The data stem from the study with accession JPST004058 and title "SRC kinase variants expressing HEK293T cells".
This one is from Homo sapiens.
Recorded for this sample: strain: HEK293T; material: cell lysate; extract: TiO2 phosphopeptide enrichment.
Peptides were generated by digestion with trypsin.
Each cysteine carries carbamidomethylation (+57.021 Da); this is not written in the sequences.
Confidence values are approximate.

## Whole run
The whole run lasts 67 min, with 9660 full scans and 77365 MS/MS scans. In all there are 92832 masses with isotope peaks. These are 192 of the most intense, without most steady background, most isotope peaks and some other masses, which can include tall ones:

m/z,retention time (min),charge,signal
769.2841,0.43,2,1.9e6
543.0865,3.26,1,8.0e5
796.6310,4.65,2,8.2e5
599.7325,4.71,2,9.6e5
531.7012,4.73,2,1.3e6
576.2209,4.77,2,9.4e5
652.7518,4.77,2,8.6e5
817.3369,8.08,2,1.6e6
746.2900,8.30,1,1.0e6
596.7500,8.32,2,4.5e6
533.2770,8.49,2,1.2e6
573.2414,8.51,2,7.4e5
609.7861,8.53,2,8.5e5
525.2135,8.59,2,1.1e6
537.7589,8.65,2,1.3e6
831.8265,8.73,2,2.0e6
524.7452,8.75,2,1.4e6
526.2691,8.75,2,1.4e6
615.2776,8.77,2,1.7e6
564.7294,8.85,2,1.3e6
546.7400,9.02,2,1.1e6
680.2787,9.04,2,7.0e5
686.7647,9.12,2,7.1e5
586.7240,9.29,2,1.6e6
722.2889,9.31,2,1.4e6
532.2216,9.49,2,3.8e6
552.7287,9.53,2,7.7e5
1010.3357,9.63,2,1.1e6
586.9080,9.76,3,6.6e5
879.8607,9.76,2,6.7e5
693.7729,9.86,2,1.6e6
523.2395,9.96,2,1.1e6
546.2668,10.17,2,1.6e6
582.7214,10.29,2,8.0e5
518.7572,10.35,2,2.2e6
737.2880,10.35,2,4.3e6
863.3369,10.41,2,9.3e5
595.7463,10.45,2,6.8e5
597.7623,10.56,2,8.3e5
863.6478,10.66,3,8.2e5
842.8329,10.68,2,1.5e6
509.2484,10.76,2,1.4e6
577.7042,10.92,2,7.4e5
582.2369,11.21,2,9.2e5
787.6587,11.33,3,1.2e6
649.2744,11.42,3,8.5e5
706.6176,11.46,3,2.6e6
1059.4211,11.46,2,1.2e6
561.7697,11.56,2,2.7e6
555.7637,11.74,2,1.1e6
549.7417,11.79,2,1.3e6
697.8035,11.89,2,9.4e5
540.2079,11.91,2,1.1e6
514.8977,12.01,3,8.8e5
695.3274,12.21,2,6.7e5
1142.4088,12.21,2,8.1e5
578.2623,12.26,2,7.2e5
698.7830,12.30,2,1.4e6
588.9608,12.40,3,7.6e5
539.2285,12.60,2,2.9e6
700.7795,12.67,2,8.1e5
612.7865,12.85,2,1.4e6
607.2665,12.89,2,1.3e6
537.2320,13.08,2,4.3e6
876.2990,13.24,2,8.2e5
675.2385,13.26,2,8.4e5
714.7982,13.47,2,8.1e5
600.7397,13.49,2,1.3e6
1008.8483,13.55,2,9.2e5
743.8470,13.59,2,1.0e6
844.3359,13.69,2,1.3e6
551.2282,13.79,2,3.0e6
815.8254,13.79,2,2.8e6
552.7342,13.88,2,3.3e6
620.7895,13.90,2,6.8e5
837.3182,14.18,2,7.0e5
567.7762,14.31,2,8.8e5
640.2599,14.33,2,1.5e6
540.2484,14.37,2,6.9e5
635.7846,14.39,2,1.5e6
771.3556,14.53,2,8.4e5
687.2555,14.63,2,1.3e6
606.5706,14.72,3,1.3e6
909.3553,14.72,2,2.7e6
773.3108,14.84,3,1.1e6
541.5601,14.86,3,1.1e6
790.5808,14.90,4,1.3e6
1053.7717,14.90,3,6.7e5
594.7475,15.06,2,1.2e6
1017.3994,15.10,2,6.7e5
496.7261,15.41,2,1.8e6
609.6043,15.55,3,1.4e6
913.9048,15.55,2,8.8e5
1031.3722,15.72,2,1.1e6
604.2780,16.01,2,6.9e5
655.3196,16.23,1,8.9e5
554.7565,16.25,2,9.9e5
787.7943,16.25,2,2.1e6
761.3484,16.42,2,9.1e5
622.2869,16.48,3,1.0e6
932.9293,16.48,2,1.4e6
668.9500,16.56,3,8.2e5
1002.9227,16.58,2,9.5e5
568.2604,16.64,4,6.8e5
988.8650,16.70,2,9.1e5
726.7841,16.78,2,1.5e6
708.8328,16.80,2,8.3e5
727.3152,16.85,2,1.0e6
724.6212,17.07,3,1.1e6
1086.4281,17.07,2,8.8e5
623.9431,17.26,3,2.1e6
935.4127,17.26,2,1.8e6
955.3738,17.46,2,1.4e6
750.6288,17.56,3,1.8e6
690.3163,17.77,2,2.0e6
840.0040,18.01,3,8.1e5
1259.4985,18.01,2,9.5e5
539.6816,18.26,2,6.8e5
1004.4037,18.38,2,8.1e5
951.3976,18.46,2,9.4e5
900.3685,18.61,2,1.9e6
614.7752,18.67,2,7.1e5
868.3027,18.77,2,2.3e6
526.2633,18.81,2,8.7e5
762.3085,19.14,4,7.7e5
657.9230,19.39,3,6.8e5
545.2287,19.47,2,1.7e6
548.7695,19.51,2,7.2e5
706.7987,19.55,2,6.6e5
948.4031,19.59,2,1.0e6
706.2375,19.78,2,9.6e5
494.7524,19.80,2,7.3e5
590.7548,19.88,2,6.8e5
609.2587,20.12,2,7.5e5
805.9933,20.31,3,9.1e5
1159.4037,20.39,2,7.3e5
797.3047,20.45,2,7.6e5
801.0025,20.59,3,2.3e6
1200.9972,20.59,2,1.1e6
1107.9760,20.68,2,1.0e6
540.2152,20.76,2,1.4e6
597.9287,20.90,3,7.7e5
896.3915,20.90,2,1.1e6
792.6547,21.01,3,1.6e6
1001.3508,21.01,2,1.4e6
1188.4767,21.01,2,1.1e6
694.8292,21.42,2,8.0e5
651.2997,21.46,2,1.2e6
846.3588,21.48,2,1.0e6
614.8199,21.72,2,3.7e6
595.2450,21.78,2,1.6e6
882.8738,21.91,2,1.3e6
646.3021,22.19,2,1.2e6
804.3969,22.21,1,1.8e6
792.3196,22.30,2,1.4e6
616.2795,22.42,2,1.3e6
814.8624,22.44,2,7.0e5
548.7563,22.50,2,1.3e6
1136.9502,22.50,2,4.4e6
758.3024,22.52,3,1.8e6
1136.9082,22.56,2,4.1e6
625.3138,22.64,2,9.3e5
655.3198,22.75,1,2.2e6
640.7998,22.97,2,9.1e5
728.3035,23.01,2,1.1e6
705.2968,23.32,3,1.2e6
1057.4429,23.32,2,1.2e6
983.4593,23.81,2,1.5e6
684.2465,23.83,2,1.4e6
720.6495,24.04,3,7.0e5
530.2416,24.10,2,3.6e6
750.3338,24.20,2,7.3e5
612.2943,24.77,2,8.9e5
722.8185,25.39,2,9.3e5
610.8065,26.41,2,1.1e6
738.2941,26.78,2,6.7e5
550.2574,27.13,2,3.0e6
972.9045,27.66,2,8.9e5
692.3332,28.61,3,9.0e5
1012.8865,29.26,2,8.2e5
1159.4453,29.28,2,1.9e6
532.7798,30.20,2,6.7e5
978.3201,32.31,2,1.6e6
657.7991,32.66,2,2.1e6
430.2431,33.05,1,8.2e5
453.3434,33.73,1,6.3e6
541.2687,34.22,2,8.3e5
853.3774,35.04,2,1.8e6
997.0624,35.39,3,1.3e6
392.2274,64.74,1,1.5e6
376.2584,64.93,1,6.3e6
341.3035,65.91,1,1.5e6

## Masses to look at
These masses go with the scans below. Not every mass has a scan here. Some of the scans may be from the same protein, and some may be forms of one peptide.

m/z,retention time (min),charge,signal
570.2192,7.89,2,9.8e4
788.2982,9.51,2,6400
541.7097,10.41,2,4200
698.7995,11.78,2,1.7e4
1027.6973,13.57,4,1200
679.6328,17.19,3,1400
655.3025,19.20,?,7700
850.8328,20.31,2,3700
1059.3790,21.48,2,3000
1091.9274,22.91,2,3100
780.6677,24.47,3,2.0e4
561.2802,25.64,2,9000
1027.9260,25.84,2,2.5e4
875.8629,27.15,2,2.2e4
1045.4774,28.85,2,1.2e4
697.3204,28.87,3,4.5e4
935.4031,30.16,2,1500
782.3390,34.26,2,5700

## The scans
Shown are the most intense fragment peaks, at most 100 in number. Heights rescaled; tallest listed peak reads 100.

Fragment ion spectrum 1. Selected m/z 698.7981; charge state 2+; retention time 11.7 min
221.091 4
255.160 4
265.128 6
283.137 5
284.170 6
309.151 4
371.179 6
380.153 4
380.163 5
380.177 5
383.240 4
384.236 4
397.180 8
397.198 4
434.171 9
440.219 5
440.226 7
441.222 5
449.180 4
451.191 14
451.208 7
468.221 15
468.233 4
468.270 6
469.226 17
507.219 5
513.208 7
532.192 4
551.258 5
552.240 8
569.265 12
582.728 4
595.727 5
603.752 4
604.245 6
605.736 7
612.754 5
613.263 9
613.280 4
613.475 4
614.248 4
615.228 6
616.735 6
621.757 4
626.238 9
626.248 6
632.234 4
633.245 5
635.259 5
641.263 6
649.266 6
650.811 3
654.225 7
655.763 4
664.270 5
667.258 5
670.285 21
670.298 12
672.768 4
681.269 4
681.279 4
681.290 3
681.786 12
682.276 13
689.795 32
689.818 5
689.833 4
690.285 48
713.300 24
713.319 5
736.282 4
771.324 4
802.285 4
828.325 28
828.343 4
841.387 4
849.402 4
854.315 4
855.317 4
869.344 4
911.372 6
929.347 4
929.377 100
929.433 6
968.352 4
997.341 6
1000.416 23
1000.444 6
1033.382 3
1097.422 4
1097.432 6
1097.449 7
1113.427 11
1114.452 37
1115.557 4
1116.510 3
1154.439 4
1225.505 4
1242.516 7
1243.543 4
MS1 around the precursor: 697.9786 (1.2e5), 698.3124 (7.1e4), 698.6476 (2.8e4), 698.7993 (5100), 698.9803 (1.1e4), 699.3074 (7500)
Rank 1: GPQNATDSY(ph)VHK
Match confidence: confident, 99%
From: Pleiotropic regulator 1 (PLRG1, O43660)
Fragment assignments: 284.170 is y2; 383.240 is y3; 713.300 is y5; 828.325 is y6; 929.377 is y7; 1000.416 is y8; 1114.452 is y9; 1242.516 is y10; 621.757 is y10(2+); 670.285 is y11(2+); 283.137 is b3; 397.180 is b4; 468.221 is b5; 569.265 is b6; 771.324 is b8; 1113.427 is b10; 911.372 is y7-H2O; 1097.432 is y9-NH3; 1225.505 is y10-NH3; 612.754 is y10-H2O(2+); 265.128 is b3-H2O; 380.153 is b4-NH3; 451.191 is b5-NH3; 551.258 is b6-H2O; 552.240 is b6-NH3; 667.258 is b7-NH3; 997.341 is b9-NH3; 616.735 is b11-H2O(2+); 440.226 is a5; 689.795 is precursor-H2O(2+); 690.285 is precursor-NH3(2+)

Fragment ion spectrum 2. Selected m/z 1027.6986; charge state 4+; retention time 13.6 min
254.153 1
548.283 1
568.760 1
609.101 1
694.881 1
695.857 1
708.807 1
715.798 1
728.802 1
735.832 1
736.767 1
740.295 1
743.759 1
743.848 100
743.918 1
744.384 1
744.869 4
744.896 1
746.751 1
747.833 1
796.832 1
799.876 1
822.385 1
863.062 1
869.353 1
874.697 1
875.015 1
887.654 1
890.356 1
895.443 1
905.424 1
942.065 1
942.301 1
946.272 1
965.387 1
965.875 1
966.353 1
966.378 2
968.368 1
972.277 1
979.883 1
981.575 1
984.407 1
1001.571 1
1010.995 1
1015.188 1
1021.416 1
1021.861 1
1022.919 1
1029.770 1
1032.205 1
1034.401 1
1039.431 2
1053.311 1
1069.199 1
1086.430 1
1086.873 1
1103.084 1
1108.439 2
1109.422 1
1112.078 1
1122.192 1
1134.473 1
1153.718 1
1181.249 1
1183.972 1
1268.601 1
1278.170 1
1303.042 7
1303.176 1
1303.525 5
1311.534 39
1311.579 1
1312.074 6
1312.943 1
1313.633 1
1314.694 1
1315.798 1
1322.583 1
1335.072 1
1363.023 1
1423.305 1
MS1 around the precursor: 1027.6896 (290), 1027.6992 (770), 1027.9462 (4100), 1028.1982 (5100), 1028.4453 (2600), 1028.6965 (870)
Rank 1: unidentified

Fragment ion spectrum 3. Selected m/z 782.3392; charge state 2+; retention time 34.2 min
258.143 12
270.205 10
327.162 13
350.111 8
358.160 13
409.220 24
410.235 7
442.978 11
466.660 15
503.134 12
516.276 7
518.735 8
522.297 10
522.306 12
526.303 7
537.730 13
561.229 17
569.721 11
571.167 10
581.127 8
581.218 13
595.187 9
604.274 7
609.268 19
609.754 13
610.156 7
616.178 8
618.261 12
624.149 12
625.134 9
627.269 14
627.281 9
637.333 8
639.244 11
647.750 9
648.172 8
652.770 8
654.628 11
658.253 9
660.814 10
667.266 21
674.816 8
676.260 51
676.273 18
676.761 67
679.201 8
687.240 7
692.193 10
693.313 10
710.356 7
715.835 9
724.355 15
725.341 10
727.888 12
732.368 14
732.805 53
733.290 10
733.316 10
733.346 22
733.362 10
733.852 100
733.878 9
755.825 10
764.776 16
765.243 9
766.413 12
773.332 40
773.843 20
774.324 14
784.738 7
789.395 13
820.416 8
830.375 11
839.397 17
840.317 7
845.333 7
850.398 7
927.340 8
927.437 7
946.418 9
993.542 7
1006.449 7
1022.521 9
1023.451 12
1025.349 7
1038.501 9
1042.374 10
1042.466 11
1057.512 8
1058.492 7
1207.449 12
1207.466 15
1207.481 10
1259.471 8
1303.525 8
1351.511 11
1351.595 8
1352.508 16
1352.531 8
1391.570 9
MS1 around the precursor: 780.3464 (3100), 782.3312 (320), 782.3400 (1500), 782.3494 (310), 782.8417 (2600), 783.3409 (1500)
Rank 1: VLGSS(ph)NSDSDLFSR
Match confidence: possible, 55%
Runners-up: VLGSSNS(ph)DSDLFSR (unlikely, 35%); VLGS(ph)SNSDSDLFSR (unlikely, 5%)
The site of the modification is ambiguous.
From: Tau-tubulin kinase 2 (TTBK2, Q6IQ55)
Fragment assignments (best match): 409.220 is y3; 522.306 is y4; 637.333 is y5; 724.355 is y6; 839.397 is y7; 1207.466 is y10; 647.750 is y11(2+); 1351.511 is y12; 676.260 is y12(2+); 732.805 is y13(2+); 840.317 is b8; 927.340 is b9; 1042.374 is b10; 1023.451 is y9-NH3; 639.244 is y11-NH3(2+); 627.269 is y12-H3PO4(2+); 667.266 is y12-H2O(2+); 1025.349 is b10-NH3; 733.346 is precursor-H3PO4(2+); 773.332 is precursor-H2O(2+); 258.143 is int(LGS); 676.761 is y12(2+)+i; 1352.508 is y12+i

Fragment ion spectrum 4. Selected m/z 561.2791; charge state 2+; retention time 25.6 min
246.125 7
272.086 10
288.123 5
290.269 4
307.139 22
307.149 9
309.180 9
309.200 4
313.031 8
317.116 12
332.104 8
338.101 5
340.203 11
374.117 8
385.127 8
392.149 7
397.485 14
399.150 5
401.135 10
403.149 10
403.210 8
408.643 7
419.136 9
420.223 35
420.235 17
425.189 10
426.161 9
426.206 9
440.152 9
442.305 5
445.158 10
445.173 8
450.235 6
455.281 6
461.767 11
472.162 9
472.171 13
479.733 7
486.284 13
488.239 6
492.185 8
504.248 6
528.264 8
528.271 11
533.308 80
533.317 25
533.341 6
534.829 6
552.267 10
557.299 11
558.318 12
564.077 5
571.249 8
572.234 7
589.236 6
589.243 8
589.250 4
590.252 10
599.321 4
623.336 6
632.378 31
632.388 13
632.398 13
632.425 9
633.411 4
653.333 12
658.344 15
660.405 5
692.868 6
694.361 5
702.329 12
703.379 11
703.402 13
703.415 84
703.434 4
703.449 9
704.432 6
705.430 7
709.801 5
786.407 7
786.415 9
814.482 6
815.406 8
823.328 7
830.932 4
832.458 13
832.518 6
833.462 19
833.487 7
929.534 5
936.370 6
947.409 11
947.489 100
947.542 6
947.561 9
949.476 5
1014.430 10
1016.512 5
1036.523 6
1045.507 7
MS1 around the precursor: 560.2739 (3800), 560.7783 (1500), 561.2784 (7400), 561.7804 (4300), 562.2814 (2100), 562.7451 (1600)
Rank 1: SSDEAVILCK
Match confidence: confident, 99%
From: 26S proteasome non-ATPase regulatory subunit 13 (PSMD13, Q9UNM6)
Fragment assignments: 307.139 is y2; 420.223 is y3; 533.308 is y4; 632.378 is y5; 703.415 is y6; 832.458 is y7; 947.489 is y8; 419.136 is b4; 589.243 is b6; 702.329 is b7; 815.406 is b8; 1016.512 is y9-H2O; 272.086 is b3-H2O; 401.135 is b4-H2O; 472.171 is b5-H2O; 552.267 is precursor-H2O(2+)

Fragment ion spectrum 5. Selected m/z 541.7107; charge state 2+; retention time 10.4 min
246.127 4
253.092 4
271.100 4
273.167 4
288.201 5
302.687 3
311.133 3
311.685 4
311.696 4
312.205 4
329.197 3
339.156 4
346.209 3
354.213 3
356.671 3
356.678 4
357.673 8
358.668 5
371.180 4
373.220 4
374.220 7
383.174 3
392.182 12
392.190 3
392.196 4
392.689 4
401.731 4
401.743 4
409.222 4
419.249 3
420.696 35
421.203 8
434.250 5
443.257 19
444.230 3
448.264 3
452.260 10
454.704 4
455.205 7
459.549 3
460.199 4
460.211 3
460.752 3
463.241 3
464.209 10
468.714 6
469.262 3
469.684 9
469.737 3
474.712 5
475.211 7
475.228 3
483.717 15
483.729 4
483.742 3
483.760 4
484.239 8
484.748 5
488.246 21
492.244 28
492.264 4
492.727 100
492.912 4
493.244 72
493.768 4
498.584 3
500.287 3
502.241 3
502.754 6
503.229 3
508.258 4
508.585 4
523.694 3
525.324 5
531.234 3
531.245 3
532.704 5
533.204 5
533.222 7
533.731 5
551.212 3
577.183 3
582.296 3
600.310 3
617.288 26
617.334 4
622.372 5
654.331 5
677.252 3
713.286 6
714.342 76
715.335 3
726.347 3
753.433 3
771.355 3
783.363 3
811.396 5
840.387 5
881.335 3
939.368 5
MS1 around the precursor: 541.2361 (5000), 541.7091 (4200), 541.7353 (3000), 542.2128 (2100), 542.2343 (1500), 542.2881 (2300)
Rank 1: GSGS(ph)PEDTPR
Match confidence: confident, 99%
From: Dedicator of cytokinesis protein 6 (DOCK6, Q96HP0)
Fragment assignments: 373.220 is y3; 488.246 is y4; 617.288 is y5; 714.342 is y6; 357.673 is y6(2+); 881.335 is y7; 469.684 is y8(2+); 783.363 is y7-H3PO4; 392.182 is y7-H3PO4(2+); 840.387 is y8-H3PO4; 420.696 is y8-H3PO4(2+); 464.209 is y9-H3PO4(2+); 271.100 is b4-H3PO4; 492.727 is precursor-H3PO4(2+); 532.704 is precursor-H2O(2+); 533.204 is precursor-NH3(2+)

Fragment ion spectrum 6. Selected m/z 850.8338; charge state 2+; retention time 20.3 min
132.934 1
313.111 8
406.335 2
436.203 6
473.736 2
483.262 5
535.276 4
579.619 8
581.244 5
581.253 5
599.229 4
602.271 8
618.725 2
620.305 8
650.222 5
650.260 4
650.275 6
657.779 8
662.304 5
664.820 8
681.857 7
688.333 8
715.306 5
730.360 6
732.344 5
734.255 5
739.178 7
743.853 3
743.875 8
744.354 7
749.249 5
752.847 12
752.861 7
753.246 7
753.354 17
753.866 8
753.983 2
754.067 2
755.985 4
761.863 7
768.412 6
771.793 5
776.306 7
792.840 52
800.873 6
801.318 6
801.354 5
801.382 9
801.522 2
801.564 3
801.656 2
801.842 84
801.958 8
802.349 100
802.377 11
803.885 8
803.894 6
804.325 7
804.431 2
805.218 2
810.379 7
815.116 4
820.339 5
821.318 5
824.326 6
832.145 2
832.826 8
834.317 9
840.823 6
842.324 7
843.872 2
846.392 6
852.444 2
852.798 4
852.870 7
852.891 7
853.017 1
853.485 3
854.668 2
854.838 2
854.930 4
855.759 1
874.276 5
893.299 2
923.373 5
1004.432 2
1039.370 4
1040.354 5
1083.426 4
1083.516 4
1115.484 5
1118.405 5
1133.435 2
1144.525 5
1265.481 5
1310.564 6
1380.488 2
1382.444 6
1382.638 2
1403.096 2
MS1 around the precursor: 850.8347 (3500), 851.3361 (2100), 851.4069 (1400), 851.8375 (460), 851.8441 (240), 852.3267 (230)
Rank 1: ASS(ph)RVS(ph)GSFPEDSSK
Match confidence: likely, 65%
Runners-up: AS(ph)SRVS(ph)GSFPEDSSK (unlikely, 20%); ASS(ph)RVSGS(ph)FPEDSSK (unlikely, 10%)
The site of the modification is ambiguous.
From: Syntaxin-7 (STX7, O15400)
Fragment assignments (best match): 436.203 is y4; 662.304 is y6; 771.793 is y13(2+); 581.244 is b5; 1039.370 is b9; 1265.481 is b11; 1380.488 is b12; 734.255 is b13(2+); 483.262 is b5-H3PO4; 650.260 is b6-H3PO4; 874.276 is b8-H2O; 1118.405 is b10-H2O; 801.842 is precursor-H3PO4(2+); 842.324 is precursor-NH3(2+); 802.349 is precursor-H3PO4(2+)+i

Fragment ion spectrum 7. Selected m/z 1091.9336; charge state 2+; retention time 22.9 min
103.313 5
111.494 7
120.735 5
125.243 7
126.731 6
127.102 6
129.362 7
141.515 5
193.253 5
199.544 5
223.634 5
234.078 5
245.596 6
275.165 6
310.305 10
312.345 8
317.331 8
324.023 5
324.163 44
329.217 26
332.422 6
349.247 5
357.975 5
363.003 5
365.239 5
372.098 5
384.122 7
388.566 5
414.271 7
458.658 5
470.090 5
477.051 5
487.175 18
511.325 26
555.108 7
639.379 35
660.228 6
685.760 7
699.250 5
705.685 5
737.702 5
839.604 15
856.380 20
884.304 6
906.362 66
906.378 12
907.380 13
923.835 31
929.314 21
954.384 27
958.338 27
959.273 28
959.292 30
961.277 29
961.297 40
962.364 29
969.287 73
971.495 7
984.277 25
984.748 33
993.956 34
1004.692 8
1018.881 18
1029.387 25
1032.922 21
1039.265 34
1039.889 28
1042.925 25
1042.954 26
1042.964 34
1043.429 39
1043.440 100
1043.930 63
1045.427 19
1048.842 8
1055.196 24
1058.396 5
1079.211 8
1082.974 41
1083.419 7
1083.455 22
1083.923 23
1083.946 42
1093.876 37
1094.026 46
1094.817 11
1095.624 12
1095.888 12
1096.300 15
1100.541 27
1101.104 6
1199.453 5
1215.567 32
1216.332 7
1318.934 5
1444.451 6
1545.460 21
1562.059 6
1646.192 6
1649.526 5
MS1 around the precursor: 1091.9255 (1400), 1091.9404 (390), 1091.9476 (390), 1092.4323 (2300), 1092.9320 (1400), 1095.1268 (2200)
Rank 1: YRS(ph)QS(ph)GEDESMNQPGPIK
Match confidence: probable, 85%
Runners-up: anything else (unlikely, 15%)
From: Peroxisomal ATPase PEX1 (PEX1, O43933)
Fragment assignments: 414.271 is y4; 511.325 is y5; 639.379 is y6; 971.495 is y9; 1100.541 is y10; 1215.567 is y11; 487.175 is b3; 1018.881 is b17(2+); 923.835 is y16-NH3(2+); 1042.954 is precursor-H3PO4(2+); 1083.419 is precursor-NH3(2+)

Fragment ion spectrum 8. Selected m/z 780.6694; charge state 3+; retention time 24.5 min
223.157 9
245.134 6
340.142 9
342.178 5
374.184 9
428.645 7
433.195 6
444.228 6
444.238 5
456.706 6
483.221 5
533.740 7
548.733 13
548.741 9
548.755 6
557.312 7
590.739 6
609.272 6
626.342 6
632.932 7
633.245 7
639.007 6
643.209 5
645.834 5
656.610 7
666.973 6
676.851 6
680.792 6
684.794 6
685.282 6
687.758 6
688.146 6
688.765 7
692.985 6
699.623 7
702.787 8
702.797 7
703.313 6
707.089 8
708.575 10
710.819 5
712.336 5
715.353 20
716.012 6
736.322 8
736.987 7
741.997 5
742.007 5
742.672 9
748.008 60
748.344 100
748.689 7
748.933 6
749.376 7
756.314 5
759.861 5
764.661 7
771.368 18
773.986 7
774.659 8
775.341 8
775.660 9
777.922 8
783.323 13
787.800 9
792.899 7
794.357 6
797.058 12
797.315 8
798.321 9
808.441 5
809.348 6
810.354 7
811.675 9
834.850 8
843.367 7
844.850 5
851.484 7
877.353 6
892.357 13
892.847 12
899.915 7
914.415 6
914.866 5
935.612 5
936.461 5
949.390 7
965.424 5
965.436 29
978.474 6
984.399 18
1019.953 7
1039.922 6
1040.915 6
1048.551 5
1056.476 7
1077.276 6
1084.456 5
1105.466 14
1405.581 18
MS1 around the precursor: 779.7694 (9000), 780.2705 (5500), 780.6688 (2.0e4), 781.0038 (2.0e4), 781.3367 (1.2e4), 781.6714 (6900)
Rank 1: MLQAIS(ph)PKQS(ph)PSSS(ph)PTRER
Match confidence: possible, 45%
Runners-up: MLQAIS(ph)PKQS(ph)PSS(ph)SPTRER (unlikely, 15%); MLQAIS(ph)PKQS(ph)PS(ph)SSPTRER (unlikely, 10%); MLQAIS(ph)PKQS(ph)PSSSPT(ph)RER (unlikely, 5%); anything else (unlikely, 25%)
The site of the modification is ambiguous.
From: Choline-phosphate cytidylyltransferase A (PCYT1A, P49585), if the peptide is right
Fragment assignments (best match): 456.706 is y7(2+); 548.741 is y9(2+); 892.357 is y14(2+); 984.399 is y16(2+); 656.610 is y16(3+); 736.987 is y18(3+); 245.134 is b2; 444.228 is b4; 557.312 is b5; 687.758 is y11-NH3(2+); 759.861 is y13-H3PO4(2+); 843.367 is y14-H3PO4(2+); 899.915 is y15-H3PO4(2+); 1039.922 is y17-NH3(2+); 626.342 is b6-H3PO4; 851.484 is b8-H3PO4; 748.008 is precursor-H3PO4(3+); 774.659 is precursor-H2O(3+); 748.344 is precursor-H3PO4(3+)+i

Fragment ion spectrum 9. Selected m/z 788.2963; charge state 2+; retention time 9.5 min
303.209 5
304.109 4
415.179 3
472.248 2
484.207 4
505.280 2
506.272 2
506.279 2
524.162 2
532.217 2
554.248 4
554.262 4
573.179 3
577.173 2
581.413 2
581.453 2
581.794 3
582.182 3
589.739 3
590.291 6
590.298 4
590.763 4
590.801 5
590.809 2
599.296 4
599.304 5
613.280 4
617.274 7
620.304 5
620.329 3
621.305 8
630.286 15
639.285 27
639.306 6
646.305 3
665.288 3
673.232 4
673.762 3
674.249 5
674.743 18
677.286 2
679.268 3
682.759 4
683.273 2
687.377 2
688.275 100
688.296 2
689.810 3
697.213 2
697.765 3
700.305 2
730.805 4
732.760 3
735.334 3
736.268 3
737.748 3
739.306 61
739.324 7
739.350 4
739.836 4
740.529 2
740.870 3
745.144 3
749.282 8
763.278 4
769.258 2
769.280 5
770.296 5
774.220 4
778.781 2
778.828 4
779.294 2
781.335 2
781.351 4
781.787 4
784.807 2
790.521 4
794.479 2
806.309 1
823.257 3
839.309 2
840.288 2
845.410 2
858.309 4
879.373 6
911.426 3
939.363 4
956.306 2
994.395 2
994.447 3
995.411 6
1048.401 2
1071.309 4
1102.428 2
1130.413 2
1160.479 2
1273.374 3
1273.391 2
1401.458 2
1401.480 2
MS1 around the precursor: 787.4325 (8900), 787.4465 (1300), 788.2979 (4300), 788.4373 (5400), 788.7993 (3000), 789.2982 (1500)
Rank 1: LDADS(ph)DSGDDSDKR
Match confidence: confident, 99%
From: Isoform 3 of Kinesin-like protein KIF1B (KIF1B, O60333-3)
Fragment assignments: 303.209 is y2; 505.280 is y4; 620.304 is y5; 735.334 is y6; 879.373 is y8; 994.395 is y9; 674.249 is y12(2+); 415.179 is b4; 582.182 is b5; 697.213 is b6; 956.306 is b9; 1071.309 is b10; 1273.374 is b12; 1401.458 is b13; 532.217 is y10-H3PO4(2+); 589.739 is y11-H3PO4(2+); 682.759 is y13-H3PO4(2+); 484.207 is b5-H3PO4; 823.257 is b8-H2O; 858.309 is b9-H3PO4; 739.306 is precursor-H3PO4(2+); 779.294 is precursor-H2O(2+)

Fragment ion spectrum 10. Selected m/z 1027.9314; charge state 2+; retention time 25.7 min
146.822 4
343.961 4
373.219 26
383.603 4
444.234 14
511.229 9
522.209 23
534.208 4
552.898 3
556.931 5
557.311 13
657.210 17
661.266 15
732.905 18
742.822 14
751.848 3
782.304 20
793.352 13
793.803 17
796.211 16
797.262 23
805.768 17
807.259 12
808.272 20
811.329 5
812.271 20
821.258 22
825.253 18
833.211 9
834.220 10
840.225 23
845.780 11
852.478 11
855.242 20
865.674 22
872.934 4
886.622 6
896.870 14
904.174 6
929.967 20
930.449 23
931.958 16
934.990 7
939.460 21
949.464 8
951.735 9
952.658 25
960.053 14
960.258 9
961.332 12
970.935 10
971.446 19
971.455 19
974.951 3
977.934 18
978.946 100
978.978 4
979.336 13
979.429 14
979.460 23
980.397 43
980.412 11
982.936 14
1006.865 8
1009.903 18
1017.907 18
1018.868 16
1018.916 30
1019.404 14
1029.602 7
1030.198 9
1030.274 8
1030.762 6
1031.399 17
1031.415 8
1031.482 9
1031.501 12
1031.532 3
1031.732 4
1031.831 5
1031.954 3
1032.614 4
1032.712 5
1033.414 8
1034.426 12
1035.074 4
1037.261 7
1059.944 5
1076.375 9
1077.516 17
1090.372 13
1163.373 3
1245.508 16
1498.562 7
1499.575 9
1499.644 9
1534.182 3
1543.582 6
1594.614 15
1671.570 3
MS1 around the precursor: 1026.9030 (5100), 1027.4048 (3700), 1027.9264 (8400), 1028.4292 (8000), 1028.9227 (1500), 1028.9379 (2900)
Rank 1: unassigned

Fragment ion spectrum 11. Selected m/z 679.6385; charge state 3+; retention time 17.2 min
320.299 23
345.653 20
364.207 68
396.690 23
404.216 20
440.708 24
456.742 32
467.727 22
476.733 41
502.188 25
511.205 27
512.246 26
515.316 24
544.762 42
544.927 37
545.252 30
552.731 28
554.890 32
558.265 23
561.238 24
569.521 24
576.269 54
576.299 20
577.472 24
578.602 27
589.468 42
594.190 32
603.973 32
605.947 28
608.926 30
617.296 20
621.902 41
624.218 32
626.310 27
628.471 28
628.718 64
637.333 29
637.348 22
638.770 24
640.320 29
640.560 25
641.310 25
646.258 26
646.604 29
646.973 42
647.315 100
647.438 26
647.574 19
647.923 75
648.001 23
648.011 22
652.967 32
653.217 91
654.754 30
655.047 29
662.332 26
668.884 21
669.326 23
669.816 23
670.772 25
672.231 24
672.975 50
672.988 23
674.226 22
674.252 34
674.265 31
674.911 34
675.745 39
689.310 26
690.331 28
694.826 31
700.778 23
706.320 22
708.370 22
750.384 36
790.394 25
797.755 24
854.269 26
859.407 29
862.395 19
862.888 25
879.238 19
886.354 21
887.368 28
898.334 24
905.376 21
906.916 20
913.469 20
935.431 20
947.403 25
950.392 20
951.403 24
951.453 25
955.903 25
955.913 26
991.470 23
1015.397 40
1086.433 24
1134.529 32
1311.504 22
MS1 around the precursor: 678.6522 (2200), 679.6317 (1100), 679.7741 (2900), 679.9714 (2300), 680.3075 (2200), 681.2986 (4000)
Rank 1: ENAPKPQDAAEVSS(ph)EQEK
Match confidence: likely, 70%
Runners-up: ENAPKPQDAAEVS(ph)SEQEK (unlikely, 20%)
The site of the modification is ambiguous.
From: AT-rich interactive domain-containing protein 5B (ARID5B, Q14865)
Fragment assignments (best match): 404.216 is y3; 886.354 is y7; 1015.397 is y8; 1086.433 is y9; 700.778 is y12(2+); 637.333 is b6; 440.708 is b8(2+); 951.453 is b9; 576.269 is b11(2+); 669.326 is b13(2+); 689.310 is y6-H3PO4; 862.395 is b8-H2O; 617.296 is b12-NH3(2+); 646.973 is precursor-H3PO4(3+)

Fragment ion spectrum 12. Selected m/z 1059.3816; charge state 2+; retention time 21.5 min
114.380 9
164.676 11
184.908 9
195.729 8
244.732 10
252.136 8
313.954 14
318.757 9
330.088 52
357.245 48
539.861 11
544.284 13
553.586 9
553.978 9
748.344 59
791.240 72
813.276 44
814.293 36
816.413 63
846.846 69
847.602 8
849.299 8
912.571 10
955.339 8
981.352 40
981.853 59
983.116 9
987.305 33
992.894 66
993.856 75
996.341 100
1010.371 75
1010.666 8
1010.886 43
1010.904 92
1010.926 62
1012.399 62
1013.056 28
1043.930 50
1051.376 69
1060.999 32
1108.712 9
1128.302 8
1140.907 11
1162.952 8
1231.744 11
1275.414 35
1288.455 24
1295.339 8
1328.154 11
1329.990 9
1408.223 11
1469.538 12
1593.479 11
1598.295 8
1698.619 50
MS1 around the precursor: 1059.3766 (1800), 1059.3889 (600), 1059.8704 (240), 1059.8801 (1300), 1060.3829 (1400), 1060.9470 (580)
Rank 1: no reliable match

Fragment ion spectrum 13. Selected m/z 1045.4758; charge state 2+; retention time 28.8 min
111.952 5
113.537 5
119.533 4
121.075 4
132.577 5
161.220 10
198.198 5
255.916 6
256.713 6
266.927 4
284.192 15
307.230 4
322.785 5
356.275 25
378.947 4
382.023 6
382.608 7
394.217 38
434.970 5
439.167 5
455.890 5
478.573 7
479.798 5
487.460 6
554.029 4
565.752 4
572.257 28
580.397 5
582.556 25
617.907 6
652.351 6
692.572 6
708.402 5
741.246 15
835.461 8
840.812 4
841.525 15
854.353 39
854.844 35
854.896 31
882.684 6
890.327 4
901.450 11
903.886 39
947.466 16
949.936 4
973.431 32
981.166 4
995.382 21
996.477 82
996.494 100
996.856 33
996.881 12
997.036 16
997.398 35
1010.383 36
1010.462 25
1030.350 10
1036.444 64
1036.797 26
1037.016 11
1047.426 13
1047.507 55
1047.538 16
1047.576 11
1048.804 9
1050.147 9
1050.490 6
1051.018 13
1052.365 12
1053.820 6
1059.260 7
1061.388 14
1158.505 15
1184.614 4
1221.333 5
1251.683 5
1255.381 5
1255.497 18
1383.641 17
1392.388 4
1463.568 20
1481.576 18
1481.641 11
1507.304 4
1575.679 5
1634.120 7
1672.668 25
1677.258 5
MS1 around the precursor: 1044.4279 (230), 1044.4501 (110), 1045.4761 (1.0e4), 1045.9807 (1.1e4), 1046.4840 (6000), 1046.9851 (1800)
Rank 1: ALVVPEPEPDSDS(ph)NQERK
Match confidence: likely, 65%
Runners-up: ALVVPEPEPDS(ph)DSNQERK (unlikely, 25%)
The site of the modification is ambiguous.
From: E3 ubiquitin-protein ligase BRE1A (RNF20, Q5VTR2)
Fragment assignments (best match): 1255.497 is y10; 1481.576 is y12; 854.353 is y14(2+); 903.886 is y15(2+); 284.192 is b3; 835.461 is b8; 1047.538 is b10; 1383.641 is y12-H3PO4; 1463.568 is y12-H2O; 854.896 is y15-H3PO4(2+); 996.494 is precursor-H3PO4(2+)

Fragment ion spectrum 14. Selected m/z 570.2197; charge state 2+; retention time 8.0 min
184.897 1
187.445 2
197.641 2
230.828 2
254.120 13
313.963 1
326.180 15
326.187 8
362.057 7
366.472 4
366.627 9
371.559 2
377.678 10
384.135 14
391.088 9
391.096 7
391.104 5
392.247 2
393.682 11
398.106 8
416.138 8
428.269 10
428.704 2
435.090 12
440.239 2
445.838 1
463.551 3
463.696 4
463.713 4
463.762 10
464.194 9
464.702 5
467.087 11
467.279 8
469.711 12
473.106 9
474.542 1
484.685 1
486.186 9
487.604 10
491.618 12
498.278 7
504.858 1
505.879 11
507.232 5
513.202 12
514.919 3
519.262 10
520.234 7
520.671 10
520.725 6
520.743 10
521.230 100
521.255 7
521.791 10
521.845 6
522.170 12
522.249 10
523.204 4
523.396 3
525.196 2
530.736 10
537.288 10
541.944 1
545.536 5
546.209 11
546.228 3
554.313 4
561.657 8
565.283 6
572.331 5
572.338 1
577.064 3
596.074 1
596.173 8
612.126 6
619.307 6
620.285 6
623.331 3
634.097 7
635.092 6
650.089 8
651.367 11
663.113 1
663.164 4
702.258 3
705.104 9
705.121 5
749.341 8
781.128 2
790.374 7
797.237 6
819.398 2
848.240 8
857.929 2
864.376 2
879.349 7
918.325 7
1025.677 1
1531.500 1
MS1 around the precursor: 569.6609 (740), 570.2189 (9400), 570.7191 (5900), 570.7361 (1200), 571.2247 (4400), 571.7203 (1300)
Rank 1: DCDPGS(ph)PRR
Match confidence: confident, 99%
From: Vigilin (HDLBP, Q00341)
Fragment assignments: 428.269 is y3; 749.341 is y6; 864.376 is y7; 391.088 is b3; 554.313 is y5-H3PO4; 651.367 is y6-H3PO4; 326.187 is y6-H3PO4(2+); 463.713 is y8-H3PO4(2+); 521.230 is precursor-H3PO4(2+)

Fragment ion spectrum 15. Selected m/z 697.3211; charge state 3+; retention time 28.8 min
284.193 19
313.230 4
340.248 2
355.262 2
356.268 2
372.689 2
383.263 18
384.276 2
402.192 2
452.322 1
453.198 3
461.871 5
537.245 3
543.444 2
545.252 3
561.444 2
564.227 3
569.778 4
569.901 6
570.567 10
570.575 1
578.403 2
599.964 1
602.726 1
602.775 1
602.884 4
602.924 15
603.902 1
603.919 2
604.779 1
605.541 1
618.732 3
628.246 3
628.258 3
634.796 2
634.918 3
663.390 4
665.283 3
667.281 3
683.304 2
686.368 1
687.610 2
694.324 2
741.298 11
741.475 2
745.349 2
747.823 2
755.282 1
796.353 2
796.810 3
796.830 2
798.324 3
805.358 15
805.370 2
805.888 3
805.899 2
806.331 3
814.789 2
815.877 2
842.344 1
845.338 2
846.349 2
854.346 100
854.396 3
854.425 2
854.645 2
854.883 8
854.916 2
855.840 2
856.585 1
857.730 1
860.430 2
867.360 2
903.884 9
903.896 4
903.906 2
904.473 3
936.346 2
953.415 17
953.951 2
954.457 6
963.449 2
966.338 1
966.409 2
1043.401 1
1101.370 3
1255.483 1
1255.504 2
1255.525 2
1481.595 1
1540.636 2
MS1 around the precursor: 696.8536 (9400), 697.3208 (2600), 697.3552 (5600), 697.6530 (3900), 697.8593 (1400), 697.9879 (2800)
Rank 1: ALVVPEPEPDSDS(ph)NQERK
Match confidence: possible, 50%
Runners-up: ALVVPEPEPDS(ph)DSNQERK (possible, 40%)
The site of the modification is ambiguous.
From: E3 ubiquitin-protein ligase BRE1A (RNF20, Q5VTR2)
Fragment assignments (best match): 1043.401 is y8; 1255.504 is y10; 628.246 is y10(2+); 1481.595 is y12; 741.298 is y12(2+); 854.346 is y14(2+); 903.884 is y15(2+); 602.924 is y15(3+); 953.415 is y16(2+); 284.193 is b3; 383.263 is b4; 796.810 is y13-H2O(2+); 805.358 is y14-H3PO4(2+); 845.338 is y14-H2O(2+); 854.883 is y15-H3PO4(2+); 453.198 is int(PEPE)

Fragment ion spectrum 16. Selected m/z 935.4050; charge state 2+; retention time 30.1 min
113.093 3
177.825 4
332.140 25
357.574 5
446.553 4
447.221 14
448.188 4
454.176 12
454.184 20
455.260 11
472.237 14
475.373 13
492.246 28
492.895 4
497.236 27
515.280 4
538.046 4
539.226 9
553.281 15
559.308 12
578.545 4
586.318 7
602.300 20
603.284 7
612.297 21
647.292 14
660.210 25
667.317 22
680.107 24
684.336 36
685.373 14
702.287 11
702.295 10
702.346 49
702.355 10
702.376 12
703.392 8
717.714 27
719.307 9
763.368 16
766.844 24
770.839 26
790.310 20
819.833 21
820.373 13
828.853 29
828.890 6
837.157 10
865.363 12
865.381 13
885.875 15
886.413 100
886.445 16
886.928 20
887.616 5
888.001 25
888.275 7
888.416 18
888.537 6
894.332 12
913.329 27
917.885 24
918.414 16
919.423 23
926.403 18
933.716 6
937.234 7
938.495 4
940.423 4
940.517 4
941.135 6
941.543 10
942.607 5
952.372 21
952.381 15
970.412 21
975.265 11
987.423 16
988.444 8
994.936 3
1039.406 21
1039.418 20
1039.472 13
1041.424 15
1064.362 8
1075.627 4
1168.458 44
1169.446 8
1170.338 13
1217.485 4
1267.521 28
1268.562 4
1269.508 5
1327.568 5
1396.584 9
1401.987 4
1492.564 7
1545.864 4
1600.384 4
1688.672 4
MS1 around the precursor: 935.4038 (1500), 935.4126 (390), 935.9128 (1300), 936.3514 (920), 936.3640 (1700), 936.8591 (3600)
Rank 1: LTEMQVESSYY(ph)SPQK
Match confidence: likely, 70%
Runners-up: LTEMQVESSYYS(ph)PQK (unlikely, 15%)
The site of the modification is ambiguous.
From: Intermembrane lipid transfer protein VPS13B (VPS13B, Q7Z7G8)
Fragment assignments (best match): 702.287 is y5; 865.363 is y6; 952.381 is y7; 1039.418 is y8; 1168.458 is y9; 1267.521 is y10; 603.284 is b5; 702.346 is b6; 918.414 is b8; 819.833 is y13-NH3(2+); 684.336 is b6-H2O; 988.444 is b9-NH3; 886.413 is precursor-H3PO4(2+); 926.403 is precursor-H2O(2+)

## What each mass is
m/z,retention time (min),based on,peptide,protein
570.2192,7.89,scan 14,DCDPGS(ph)PRR,HDLBP
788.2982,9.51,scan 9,LDADS(ph)DSGDDSDKR,KIF1B
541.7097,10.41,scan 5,GSGS(ph)PEDTPR,DOCK6
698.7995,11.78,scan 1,GPQNATDSY(ph)VHK,PLRG1
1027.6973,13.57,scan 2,unlabelled,-
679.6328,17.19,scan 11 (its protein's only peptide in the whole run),ENAPKPQDAAEVSS(ph)EQEK (site uncertain),ARID5B (rests on one peptide)
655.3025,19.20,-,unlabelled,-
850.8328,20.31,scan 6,ASS(ph)RVS(ph)GSFPEDSSK (site uncertain),STX7
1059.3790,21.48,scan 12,unlabelled,-
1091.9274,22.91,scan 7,YRS(ph)QS(ph)GEDESMNQPGPIK,PEX1
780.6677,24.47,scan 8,MLQAIS(ph)PKQS(ph)PSSS(ph)PTRER (only a guess),"PCYT1A, if the peptide is right"
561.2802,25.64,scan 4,SSDEAVILCK,PSMD13
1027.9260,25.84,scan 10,unlabelled,-
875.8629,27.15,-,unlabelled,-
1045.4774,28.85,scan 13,ALVVPEPEPDSDS(ph)NQERK (site uncertain),RNF20
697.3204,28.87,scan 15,ALVVPEPEPDSDS(ph)NQERK (site uncertain),RNF20
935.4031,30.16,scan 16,LTEMQVESSYY(ph)SPQK (site uncertain),VPS13B
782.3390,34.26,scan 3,VLGSS(ph)NSDSDLFSR (site uncertain),TTBK2